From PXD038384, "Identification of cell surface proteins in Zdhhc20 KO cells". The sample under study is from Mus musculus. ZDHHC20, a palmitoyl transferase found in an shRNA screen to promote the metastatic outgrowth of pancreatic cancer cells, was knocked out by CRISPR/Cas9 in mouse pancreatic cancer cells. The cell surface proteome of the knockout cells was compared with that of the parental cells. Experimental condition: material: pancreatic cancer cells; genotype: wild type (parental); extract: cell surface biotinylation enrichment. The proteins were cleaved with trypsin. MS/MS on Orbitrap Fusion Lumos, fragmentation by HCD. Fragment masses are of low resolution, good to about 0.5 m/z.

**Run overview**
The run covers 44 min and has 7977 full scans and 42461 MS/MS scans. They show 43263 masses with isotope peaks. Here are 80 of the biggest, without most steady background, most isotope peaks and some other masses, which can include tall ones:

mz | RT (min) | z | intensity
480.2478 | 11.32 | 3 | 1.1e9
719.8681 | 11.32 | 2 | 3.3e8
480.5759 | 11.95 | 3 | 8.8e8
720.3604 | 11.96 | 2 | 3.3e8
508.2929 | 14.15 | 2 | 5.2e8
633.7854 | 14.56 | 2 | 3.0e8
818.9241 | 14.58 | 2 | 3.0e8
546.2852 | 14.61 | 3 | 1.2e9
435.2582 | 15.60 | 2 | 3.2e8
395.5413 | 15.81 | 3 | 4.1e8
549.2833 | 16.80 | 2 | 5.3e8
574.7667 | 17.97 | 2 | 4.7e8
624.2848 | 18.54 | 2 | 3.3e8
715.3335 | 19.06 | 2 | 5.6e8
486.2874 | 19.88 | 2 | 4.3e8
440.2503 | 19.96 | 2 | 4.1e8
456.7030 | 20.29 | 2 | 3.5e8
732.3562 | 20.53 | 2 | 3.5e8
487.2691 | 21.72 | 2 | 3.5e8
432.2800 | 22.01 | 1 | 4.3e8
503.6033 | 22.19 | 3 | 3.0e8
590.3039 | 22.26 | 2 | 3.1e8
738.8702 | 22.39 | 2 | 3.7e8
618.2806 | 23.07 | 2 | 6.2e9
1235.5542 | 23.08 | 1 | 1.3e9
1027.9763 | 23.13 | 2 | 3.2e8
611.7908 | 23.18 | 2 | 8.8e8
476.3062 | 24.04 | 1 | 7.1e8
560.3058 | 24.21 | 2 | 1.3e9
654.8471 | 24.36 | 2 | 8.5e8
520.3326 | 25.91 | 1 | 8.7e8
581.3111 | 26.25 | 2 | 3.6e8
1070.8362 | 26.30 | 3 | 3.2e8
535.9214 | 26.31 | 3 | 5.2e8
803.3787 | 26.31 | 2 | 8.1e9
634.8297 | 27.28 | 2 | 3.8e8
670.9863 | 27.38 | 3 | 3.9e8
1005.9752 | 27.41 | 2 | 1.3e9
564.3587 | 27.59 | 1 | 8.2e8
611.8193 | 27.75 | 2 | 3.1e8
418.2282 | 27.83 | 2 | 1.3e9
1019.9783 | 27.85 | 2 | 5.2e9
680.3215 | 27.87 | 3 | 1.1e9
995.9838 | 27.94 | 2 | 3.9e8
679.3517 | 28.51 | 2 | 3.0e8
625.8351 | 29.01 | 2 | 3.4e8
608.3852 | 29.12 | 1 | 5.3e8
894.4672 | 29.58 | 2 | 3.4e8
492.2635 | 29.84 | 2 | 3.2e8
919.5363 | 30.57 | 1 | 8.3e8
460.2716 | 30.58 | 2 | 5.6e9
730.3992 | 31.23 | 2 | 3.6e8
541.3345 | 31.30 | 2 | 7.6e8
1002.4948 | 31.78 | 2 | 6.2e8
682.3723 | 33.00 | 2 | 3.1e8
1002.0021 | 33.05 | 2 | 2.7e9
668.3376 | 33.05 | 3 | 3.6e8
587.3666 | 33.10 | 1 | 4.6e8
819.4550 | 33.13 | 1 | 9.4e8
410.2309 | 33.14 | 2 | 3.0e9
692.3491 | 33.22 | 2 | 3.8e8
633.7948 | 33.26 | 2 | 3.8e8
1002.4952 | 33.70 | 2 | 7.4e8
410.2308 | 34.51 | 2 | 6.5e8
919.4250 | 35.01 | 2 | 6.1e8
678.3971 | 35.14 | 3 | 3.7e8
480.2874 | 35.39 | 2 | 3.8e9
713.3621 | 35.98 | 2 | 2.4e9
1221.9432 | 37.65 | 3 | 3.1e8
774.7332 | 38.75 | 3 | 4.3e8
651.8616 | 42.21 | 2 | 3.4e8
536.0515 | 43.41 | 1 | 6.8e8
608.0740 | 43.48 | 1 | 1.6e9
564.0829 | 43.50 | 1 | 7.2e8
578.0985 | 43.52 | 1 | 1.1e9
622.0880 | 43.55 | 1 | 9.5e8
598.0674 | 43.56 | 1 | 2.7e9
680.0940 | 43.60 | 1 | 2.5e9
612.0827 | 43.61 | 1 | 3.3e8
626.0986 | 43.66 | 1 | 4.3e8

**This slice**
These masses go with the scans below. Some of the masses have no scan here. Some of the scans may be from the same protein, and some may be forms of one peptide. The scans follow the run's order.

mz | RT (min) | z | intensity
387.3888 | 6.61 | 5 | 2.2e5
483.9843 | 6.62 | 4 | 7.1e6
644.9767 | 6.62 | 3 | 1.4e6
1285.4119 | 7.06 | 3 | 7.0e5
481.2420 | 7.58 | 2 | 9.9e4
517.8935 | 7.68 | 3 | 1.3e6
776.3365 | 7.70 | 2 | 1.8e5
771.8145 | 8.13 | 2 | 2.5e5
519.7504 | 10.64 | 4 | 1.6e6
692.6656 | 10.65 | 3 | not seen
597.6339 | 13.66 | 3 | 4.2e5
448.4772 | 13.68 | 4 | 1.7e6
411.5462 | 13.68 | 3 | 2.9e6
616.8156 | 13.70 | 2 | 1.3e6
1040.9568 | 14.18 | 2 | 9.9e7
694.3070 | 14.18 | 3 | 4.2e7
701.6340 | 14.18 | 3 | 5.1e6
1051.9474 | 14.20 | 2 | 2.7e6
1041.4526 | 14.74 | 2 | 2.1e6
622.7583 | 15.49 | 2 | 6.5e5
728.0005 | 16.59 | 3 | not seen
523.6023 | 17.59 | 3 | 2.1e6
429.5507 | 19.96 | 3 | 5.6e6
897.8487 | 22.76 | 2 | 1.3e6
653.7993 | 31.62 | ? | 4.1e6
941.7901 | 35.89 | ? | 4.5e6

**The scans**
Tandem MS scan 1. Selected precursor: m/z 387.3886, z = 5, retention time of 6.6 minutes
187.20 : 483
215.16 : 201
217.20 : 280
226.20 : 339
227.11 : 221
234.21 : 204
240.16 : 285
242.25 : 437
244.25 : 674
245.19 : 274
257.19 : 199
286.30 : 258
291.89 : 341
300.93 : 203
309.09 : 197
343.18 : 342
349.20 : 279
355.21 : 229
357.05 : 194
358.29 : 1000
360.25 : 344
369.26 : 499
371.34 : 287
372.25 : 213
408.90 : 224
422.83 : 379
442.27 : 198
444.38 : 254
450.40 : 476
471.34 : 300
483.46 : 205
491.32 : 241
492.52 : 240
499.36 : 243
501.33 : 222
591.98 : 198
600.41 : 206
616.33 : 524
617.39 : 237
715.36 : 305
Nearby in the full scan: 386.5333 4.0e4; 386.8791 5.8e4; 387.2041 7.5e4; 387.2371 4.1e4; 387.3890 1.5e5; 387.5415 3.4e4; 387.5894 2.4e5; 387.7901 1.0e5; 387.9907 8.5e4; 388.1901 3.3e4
Peak annotations:
y2-H2O 226.20
y2 244.25
b2 286.30
b5++ 300.93
b3 343.18
y3-NH3 355.21
b6++ or y6++ 358.29
b7++ 422.83
b4 471.34
y4 501.33
b5 600.41
y5 616.33
y5 M+1 617.39
y6 or b6 715.36
Candidates:
  REGKEDEASTDVDEKPK	0.99
Protein: Monocarboxylate transporter 1 (Slc16a1, P53986)

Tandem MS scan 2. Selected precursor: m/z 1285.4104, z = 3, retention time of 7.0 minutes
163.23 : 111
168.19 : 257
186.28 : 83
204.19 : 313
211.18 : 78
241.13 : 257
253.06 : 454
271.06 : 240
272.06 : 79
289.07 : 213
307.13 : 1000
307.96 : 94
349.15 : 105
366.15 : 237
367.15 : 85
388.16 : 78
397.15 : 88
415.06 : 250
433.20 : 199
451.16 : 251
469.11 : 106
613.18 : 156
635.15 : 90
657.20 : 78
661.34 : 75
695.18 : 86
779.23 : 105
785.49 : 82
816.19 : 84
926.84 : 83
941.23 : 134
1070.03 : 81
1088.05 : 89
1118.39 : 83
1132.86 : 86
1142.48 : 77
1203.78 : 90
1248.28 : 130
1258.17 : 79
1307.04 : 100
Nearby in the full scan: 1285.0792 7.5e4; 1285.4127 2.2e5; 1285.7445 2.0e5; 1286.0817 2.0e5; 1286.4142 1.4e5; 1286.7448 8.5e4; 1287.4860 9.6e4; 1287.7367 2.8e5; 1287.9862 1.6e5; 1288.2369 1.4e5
Peak annotations: none
Candidates: unknown

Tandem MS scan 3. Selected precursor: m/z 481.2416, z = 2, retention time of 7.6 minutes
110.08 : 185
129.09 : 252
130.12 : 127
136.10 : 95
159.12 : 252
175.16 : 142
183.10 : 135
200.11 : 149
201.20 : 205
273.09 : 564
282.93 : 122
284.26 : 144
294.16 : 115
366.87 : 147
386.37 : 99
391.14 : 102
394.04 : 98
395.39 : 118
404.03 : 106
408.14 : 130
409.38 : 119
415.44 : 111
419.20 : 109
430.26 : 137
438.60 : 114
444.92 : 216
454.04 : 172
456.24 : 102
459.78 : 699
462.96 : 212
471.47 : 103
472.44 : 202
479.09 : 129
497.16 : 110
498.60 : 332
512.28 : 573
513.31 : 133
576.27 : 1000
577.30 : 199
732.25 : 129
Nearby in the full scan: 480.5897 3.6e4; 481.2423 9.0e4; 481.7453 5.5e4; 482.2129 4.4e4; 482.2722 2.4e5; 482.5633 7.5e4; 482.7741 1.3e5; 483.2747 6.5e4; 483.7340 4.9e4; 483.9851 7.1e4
Peak annotations:
y1-H2O 129.09
b2 159.12
b3 273.09
y2 294.16
y3-NH3 391.14
y3 408.14
prec-H2O++ 472.44
y4 479.09
y5 576.27
y5 M+1 577.30
Candidates:
  TGNLPANM[Oxidation]K	0.99
Protein: Receptor-type tyrosine-protein phosphatase alpha (Ptpra, P18052) (or a close relative)

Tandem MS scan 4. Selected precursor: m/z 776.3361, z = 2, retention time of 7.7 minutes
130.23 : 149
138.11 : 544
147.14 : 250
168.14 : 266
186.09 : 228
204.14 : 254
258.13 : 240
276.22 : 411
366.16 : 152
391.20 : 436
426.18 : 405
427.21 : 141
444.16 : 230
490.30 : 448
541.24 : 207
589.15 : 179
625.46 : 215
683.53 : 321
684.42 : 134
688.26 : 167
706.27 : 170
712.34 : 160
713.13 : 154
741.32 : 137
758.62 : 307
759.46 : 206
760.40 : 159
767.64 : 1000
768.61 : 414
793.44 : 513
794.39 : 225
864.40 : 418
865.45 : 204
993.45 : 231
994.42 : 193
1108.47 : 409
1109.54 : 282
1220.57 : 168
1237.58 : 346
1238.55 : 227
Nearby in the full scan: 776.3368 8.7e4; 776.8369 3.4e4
Peak annotations:
y1 147.14
y2-H2O 258.13
y2 276.22
y3 391.20
b4-H2O 426.18
b4 444.16
y4 490.30
b5-H2O 541.24
y12++ 683.53
b6 688.26
y6 706.27
b7-H2O 741.32
prec-H2O++ 767.64
y7 793.44
y7 M+1 794.39
y8 864.40
y8 M+1 865.45
y9 993.45
y10 1108.47
y10 M+1 1109.54
y11-NH3 1220.57
y11 1237.58
y11 M+1 1238.55
Candidates:
  EGKEDEASTDVDEK	0.99
Protein: Monocarboxylate transporter 1 (Slc16a1, P53986)

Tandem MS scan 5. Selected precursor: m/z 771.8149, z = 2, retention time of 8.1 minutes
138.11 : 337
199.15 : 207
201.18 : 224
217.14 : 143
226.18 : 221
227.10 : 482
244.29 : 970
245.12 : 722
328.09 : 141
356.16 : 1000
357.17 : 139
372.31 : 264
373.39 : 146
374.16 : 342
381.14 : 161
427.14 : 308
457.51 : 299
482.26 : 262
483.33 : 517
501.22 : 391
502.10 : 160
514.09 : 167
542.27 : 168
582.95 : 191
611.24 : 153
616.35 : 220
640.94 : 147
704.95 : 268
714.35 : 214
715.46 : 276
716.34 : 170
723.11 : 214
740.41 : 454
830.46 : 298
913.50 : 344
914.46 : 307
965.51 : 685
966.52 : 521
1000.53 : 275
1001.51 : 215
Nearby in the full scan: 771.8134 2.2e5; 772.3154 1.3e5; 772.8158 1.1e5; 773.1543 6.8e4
Compared with scan 1, the neutral mass is about 390.29 Da lighter. The peaks in common include that scan's y2, y4 and y5.
Peak annotations:
a2 217.14
y2-H2O 226.18
b2-H2O 227.10
y2 244.29
b3-H2O 356.16
b3-H2O M+1 357.17
y3 372.31
b3 374.16
b4-H2O 427.14
y8-H3PO4++ 457.51
y4-H2O 483.33
y4 501.22
y4 M+1 502.10
b5-H2O 514.09
y5 616.35
y11-H2O++ 640.94
y6 715.46
prec-H3PO4++ 723.11
y7 830.46
y8-H3PO4 913.50
y9-H3PO4 1000.53
y9-H3PO4 M+1 1001.51
Candidates:
  EDEAST[Phospho]DVDEKPK	0.65
  EDEAS[Phospho]TDVDEKPK	0.35
The site of the modification is ambiguous.
Protein: Monocarboxylate transporter 1 (Slc16a1, P53986)

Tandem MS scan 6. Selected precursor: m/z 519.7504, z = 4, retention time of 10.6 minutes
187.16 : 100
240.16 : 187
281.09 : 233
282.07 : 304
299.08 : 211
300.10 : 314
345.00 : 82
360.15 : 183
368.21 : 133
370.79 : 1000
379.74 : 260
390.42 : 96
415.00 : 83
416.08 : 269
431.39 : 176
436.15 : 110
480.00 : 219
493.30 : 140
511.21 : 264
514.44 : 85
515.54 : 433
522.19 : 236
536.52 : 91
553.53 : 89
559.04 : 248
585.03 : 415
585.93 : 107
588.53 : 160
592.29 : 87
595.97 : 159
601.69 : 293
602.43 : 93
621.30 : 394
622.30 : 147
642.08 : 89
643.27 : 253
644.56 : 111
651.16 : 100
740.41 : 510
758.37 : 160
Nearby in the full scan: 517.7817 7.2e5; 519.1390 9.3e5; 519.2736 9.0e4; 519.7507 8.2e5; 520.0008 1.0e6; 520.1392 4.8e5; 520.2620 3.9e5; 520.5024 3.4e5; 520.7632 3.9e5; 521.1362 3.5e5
Peak annotations:
b2-NH3 240.16
y4 360.15
b3-NH3 368.21
y8++ 379.74
y12+++ 390.42
y5 431.39
y13+++ 436.15
y10++ 480.00
prec-H2O++++ 515.54
y16+++ 522.19
y11++ 536.52
y12++ 585.03
y7 621.30
y7 M+1 622.30
y8 758.37
Candidates:
  QQQQSGNHPITVHCSAGAGR	0.99
Protein: Receptor-type tyrosine-protein phosphatase alpha (Ptpra, P18052)

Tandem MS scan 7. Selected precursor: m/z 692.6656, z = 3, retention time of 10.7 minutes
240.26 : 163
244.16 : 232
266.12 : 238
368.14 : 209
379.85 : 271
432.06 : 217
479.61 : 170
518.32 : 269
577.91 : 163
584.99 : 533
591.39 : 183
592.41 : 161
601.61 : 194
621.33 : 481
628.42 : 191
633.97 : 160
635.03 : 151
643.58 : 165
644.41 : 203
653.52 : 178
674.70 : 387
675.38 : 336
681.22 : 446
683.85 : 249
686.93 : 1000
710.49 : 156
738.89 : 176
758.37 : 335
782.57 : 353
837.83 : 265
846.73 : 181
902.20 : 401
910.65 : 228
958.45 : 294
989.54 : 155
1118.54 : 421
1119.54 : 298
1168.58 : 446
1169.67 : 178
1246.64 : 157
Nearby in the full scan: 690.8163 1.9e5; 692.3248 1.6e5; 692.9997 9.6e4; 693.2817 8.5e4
The same neutral mass as scan 6, at another charge and at about the same time. Shared peaks include that scan's y7, y8, y8++, y10++ and y12++.
Peak annotations:
b3-NH3 368.14
y8++ 379.85
y10++ 479.61
y6 518.32
y12++ 584.99
y7 621.33
y13++ 653.52
prec-H2O+++ 686.93
y14++ 710.49
y15++ 738.89
y8 758.37
y16++ 782.57
y17++ 846.73
y18++ 910.65
y10 958.45
b10 1118.54
b10 M+1 1119.54
y12 1168.58
y12 M+1 1169.67
Candidates:
  QQQQSGNHPITVHCSAGAGR	0.99
Protein: Receptor-type tyrosine-protein phosphatase alpha (Ptpra, P18052)

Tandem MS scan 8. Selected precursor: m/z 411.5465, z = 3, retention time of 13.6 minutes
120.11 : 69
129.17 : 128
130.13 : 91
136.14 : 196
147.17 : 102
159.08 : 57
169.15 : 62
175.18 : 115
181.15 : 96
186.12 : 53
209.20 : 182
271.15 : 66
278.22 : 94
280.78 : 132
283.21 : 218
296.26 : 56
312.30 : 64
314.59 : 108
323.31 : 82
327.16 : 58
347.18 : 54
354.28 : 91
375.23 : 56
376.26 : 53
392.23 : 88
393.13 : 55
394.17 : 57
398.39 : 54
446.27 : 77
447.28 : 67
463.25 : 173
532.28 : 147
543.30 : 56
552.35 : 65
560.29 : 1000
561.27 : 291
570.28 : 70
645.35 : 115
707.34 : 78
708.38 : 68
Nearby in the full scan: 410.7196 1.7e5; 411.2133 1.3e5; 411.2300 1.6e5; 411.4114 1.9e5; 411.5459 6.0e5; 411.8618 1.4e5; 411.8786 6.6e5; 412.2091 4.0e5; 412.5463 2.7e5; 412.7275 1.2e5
Peak annotations:
y1-H2O 129.17
y1 147.17
b2-NH3 271.15
y2 278.22
y5++ or b5++ 280.78
y3-NH3 375.23
y3 392.23
y7++ 394.17
y4 463.25
y5 or b5 560.29
Candidates:
  MRTGNLPANMK	0.99
Protein: Receptor-type tyrosine-protein phosphatase alpha (Ptpra, P18052) (or a close relative)

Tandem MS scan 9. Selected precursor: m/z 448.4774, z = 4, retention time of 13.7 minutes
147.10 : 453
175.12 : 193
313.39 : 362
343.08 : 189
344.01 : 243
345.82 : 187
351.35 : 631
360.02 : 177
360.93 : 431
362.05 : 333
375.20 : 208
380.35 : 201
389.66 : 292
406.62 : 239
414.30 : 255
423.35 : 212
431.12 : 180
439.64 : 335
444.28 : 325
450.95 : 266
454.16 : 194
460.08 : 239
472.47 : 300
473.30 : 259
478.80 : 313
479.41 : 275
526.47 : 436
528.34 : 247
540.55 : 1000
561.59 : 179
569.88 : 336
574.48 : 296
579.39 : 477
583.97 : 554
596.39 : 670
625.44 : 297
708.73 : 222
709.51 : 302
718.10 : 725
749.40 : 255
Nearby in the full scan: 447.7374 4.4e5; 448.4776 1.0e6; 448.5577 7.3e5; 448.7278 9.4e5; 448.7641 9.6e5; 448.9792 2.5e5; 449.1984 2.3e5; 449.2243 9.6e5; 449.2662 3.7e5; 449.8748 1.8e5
Peak annotations:
y1 147.10
y6++ 313.39
b2 343.08
b8+++ 360.93
b9+++ 389.66
y11+++ 406.62
y4 414.30
b6++ 423.35
b11+++ 460.08
y5 528.34
b8++ 540.55
b9++ 583.97
y6 625.44
b12++ 718.10
Candidates:
  RWECNRPHSPNGPLK	0.99
Protein: Ephrin-A5 (Efna5, O08543)

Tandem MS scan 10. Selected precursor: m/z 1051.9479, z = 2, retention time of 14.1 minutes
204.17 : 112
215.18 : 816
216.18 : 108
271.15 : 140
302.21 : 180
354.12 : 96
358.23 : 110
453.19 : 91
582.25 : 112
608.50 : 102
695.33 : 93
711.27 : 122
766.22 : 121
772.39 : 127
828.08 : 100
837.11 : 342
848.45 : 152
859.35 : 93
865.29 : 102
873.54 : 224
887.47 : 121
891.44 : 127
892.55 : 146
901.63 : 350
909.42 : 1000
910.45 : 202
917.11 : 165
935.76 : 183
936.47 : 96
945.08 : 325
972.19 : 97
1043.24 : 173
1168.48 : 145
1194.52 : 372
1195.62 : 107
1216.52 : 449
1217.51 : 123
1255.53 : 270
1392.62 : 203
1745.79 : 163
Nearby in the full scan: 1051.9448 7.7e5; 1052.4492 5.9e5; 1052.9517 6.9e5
Peak annotations:
y2 215.18
b3 271.15
y3 302.21
b4 358.23
y4 453.19
y5 582.25
y6 711.27
b8 848.45
y16++ 873.54
y8-H2O 891.44
b17++ 901.63
y8 909.42
y8 M+1 910.45
y17++ 917.11
b18++ 945.08
prec-H2O++ 1043.24
y11 1168.48
b12 1194.52
b12 M+1 1195.62
y12 1255.53
y13 or b14 1392.62
y16 1745.79
Candidates:
  AAQSPQQHSSGDPTEEESPV with a sodium ion in place of a proton (+21.982 Da); the site is not settled	0.90
Protein: Monocarboxylate transporter 1 (Slc16a1, P53986)

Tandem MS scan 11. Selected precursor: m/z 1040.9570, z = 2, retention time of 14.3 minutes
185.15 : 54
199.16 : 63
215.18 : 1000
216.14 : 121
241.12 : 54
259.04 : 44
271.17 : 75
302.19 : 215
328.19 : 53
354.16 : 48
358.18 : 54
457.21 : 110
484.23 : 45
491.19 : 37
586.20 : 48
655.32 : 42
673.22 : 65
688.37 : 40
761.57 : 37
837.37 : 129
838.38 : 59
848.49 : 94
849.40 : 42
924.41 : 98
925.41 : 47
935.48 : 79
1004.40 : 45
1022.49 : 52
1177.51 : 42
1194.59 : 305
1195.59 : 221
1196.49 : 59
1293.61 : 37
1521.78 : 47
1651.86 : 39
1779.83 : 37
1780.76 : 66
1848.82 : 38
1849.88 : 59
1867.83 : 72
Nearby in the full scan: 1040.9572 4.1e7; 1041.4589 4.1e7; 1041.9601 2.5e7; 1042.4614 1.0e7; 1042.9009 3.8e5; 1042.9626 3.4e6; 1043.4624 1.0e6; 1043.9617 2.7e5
Against scan 10, this peptide measures about 21.98 Da lighter. Shared peaks include that scan's b3, b4, b8, b12, y2 and y3.
Peak annotations:
y2 215.18
b3 271.17
y3 302.19
b4 358.18
b8 848.49
b8 M+1 849.40
b9 935.48
b10-H2O 1004.40
b10 1022.49
b12-NH3 1177.51
b12 1194.59
b12 M+1 1195.59
b15 1521.78
b17 1779.83
b18-H2O 1848.82
b18-NH3 1849.88
Candidates:
  AAQSPQQHSSGDPTEEESPV	0.90
Protein: Monocarboxylate transporter 1 (Slc16a1, P53986)

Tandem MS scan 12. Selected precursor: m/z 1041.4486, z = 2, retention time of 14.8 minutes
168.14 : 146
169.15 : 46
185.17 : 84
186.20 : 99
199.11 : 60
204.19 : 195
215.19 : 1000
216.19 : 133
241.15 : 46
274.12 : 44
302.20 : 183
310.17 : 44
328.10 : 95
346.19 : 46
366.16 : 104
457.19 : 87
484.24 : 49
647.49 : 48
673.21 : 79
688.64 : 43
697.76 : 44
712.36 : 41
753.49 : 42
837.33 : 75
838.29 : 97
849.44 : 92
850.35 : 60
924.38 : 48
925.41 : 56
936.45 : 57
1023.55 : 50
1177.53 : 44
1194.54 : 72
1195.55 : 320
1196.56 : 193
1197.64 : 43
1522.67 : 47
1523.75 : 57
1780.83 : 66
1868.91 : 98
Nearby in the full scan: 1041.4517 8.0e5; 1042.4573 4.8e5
Peak annotations:
y2 215.19
y3 302.20
b7 712.36
b8 849.44
b8 M+1 850.35
b9 936.45
b10 1023.55
b12-H2O 1177.53
b12 1195.55
b12 M+1 1196.56
b15 1522.67
b17 1780.83
Candidates:
  AAQ[Deamidated]SPQQHSSGDPTEEESPV	0.35
  AAQSPQQ[Deamidated]HSSGDPTEEESPV	0.25
  AAQSPQ[Deamidated]QHSSGDPTEEESPV	0.25
The site of the modification is ambiguous.
Protein: Monocarboxylate transporter 1 (Slc16a1, P53986)

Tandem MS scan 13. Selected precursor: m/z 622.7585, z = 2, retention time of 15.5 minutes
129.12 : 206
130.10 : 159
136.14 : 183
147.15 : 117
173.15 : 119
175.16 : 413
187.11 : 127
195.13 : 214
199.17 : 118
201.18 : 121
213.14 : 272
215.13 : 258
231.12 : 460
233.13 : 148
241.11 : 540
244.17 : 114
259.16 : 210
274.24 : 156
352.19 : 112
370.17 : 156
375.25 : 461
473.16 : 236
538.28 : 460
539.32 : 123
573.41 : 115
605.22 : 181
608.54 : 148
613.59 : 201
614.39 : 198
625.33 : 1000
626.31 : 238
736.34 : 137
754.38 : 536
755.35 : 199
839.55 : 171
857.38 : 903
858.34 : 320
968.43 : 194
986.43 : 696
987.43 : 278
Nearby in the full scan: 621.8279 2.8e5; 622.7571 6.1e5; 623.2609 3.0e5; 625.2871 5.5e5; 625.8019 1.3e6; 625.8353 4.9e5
Peak annotations:
immonium Y 136.14
y1 175.16
a2 231.12
b2-H2O 241.11
b2 259.16
y2 274.24
b3-H2O 370.17
y3 375.25
b4-H2O 473.16
y4 538.28
y4 M+1 539.32
prec-H2O++ 613.59
y5 625.33
y5 M+1 626.31
y6-H2O 736.34
y6 754.38
y6 M+1 755.35
y7 857.38
y7 M+1 858.34
y8-H2O 968.43
y8 986.43
y8 M+1 987.43
Candidates:
  EEECESYTVR	0.99
Protein: Receptor-type tyrosine-protein phosphatase alpha (Ptpra, P18052)

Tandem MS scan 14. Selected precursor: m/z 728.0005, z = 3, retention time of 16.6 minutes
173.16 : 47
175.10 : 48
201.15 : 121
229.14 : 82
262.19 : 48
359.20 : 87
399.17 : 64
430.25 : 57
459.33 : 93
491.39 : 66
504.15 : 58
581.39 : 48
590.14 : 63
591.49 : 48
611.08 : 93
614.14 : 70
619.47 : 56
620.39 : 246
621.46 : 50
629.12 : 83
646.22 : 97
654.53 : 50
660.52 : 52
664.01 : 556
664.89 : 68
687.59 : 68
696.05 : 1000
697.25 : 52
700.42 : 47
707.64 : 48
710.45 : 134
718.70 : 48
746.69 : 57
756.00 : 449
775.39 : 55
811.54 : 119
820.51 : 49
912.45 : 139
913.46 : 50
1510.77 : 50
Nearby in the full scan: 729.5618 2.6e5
Peak annotations:
y1 175.10
a2 201.15
b2 229.14
y2 262.19
y3 359.20
b4 430.25
y6 or y18-H2O+++ 646.22
y13++ 707.64
y14++ 756.00
y7 775.39
y15-H2O++ 811.54
y15++ 820.51
y8 912.45
y8 M+1 913.46
y14 1510.77
Candidates:
  VENSLEPADDTVHESAEPSR	0.99
Protein: Ephrin-A5 (Efna5, O08543)

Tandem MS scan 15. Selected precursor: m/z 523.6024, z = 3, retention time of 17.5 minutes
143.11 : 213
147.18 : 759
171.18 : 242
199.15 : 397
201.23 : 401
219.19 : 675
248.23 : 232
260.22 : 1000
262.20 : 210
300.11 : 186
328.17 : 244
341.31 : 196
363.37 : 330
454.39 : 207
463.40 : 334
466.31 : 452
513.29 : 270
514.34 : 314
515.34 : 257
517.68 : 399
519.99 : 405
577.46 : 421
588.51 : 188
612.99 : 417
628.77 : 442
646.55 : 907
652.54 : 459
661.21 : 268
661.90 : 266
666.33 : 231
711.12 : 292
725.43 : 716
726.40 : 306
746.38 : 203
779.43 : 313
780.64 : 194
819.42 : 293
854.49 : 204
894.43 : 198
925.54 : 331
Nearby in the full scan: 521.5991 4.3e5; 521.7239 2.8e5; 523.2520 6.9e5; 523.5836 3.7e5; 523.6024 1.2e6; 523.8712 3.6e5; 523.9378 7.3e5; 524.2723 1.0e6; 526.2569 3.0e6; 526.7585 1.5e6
Peak annotations:
y1 147.18
y2 260.22
b3-NH3 328.17
y6++ 363.37
y8-H2O++ or y4-H2O 454.39
y8++ 463.40
b5-H2O 513.29
prec-H2O+++ 517.68
y9++ 519.99
y10++ 577.46
y11++ 612.99
y6 725.43
y6 M+1 726.40
y7 854.49
y8 925.54
Candidates:
  QSEADLAEPRPDLK	0.99
Protein: Layilin (Layn, Q8C351)

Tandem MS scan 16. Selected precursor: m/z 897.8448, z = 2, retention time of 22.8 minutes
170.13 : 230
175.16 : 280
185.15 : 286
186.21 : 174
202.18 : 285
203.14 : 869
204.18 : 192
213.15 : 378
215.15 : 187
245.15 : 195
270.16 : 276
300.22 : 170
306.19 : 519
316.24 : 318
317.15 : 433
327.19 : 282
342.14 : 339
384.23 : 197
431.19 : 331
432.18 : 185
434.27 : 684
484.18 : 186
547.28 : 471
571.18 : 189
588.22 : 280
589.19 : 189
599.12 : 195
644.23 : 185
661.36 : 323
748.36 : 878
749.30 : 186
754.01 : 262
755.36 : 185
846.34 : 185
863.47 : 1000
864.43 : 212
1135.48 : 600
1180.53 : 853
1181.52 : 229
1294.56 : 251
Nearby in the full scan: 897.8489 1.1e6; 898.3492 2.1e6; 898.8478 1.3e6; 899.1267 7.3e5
Peak annotations: none
Candidates: no reliable match

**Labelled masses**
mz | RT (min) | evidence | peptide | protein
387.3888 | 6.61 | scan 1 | REGKEDEASTDVDEKPK | Slc16a1
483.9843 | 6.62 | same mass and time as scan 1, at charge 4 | REGKEDEASTDVDEKPK | Slc16a1
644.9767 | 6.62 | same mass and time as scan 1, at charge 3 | REGKEDEASTDVDEKPK | Slc16a1
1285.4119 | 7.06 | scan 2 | not assigned | -
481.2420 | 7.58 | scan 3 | TGNLPANM[Oxidation]K | Ptpra (or a close relative)
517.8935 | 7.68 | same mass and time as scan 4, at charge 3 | EGKEDEASTDVDEK | Slc16a1
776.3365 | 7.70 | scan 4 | EGKEDEASTDVDEK | Slc16a1
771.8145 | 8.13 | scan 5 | EDEAST[Phospho]DVDEKPK (site uncertain) | Slc16a1
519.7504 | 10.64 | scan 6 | QQQQSGNHPITVHCSAGAGR | Ptpra
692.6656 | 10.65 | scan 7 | QQQQSGNHPITVHCSAGAGR | Ptpra
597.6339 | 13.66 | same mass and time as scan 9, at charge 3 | RWECNRPHSPNGPLK | Efna5
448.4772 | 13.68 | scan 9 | RWECNRPHSPNGPLK | Efna5
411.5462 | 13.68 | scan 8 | MRTGNLPANMK | Ptpra (or a close relative)
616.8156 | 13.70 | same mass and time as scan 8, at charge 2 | MRTGNLPANMK | Ptpra (or a close relative)
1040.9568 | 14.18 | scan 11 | AAQSPQQHSSGDPTEEESPV | Slc16a1
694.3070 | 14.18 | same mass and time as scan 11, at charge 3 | AAQSPQQHSSGDPTEEESPV | Slc16a1
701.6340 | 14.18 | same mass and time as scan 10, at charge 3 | AAQSPQQHSSGDPTEEESPV with a sodium ion in place of a proton (+21.982 Da); the site is not settled | Slc16a1
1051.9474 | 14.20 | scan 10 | AAQSPQQHSSGDPTEEESPV with a sodium ion in place of a proton (+21.982 Da); the site is not settled | Slc16a1
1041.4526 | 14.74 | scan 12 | AAQ[Deamidated]SPQQHSSGDPTEEESPV (site uncertain) | Slc16a1
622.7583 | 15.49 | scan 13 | EEECESYTVR | Ptpra
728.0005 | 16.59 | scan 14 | VENSLEPADDTVHESAEPSR | Efna5
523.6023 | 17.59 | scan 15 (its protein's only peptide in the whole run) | QSEADLAEPRPDLK | Layn (rests on one peptide)
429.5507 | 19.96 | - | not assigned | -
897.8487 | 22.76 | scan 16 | not assigned | -
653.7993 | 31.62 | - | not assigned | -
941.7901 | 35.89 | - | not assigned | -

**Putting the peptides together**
- Scans 1, 4, 5, 10, 11 and 12: 4 peptides of Monocarboxylate transporter 1 (Slc16a1, P53986). These scans cover residues 453-469 and 474-493 of its 493 residues.
- Scans 3, 6, 7, 8 and 13: 4 peptides of Receptor-type tyrosine-protein phosphatase alpha (Ptpra, P18052). These scans cover residues 577-587, 692-701 and 746-765 of its 829 residues. 2 of the peptides could also come from a close relative.
- Scans 9 and 14: 2 peptides of Ephrin-A5 (Efna5, O08543). These scans cover residues 99-113 and 181-200 of its 228 residues.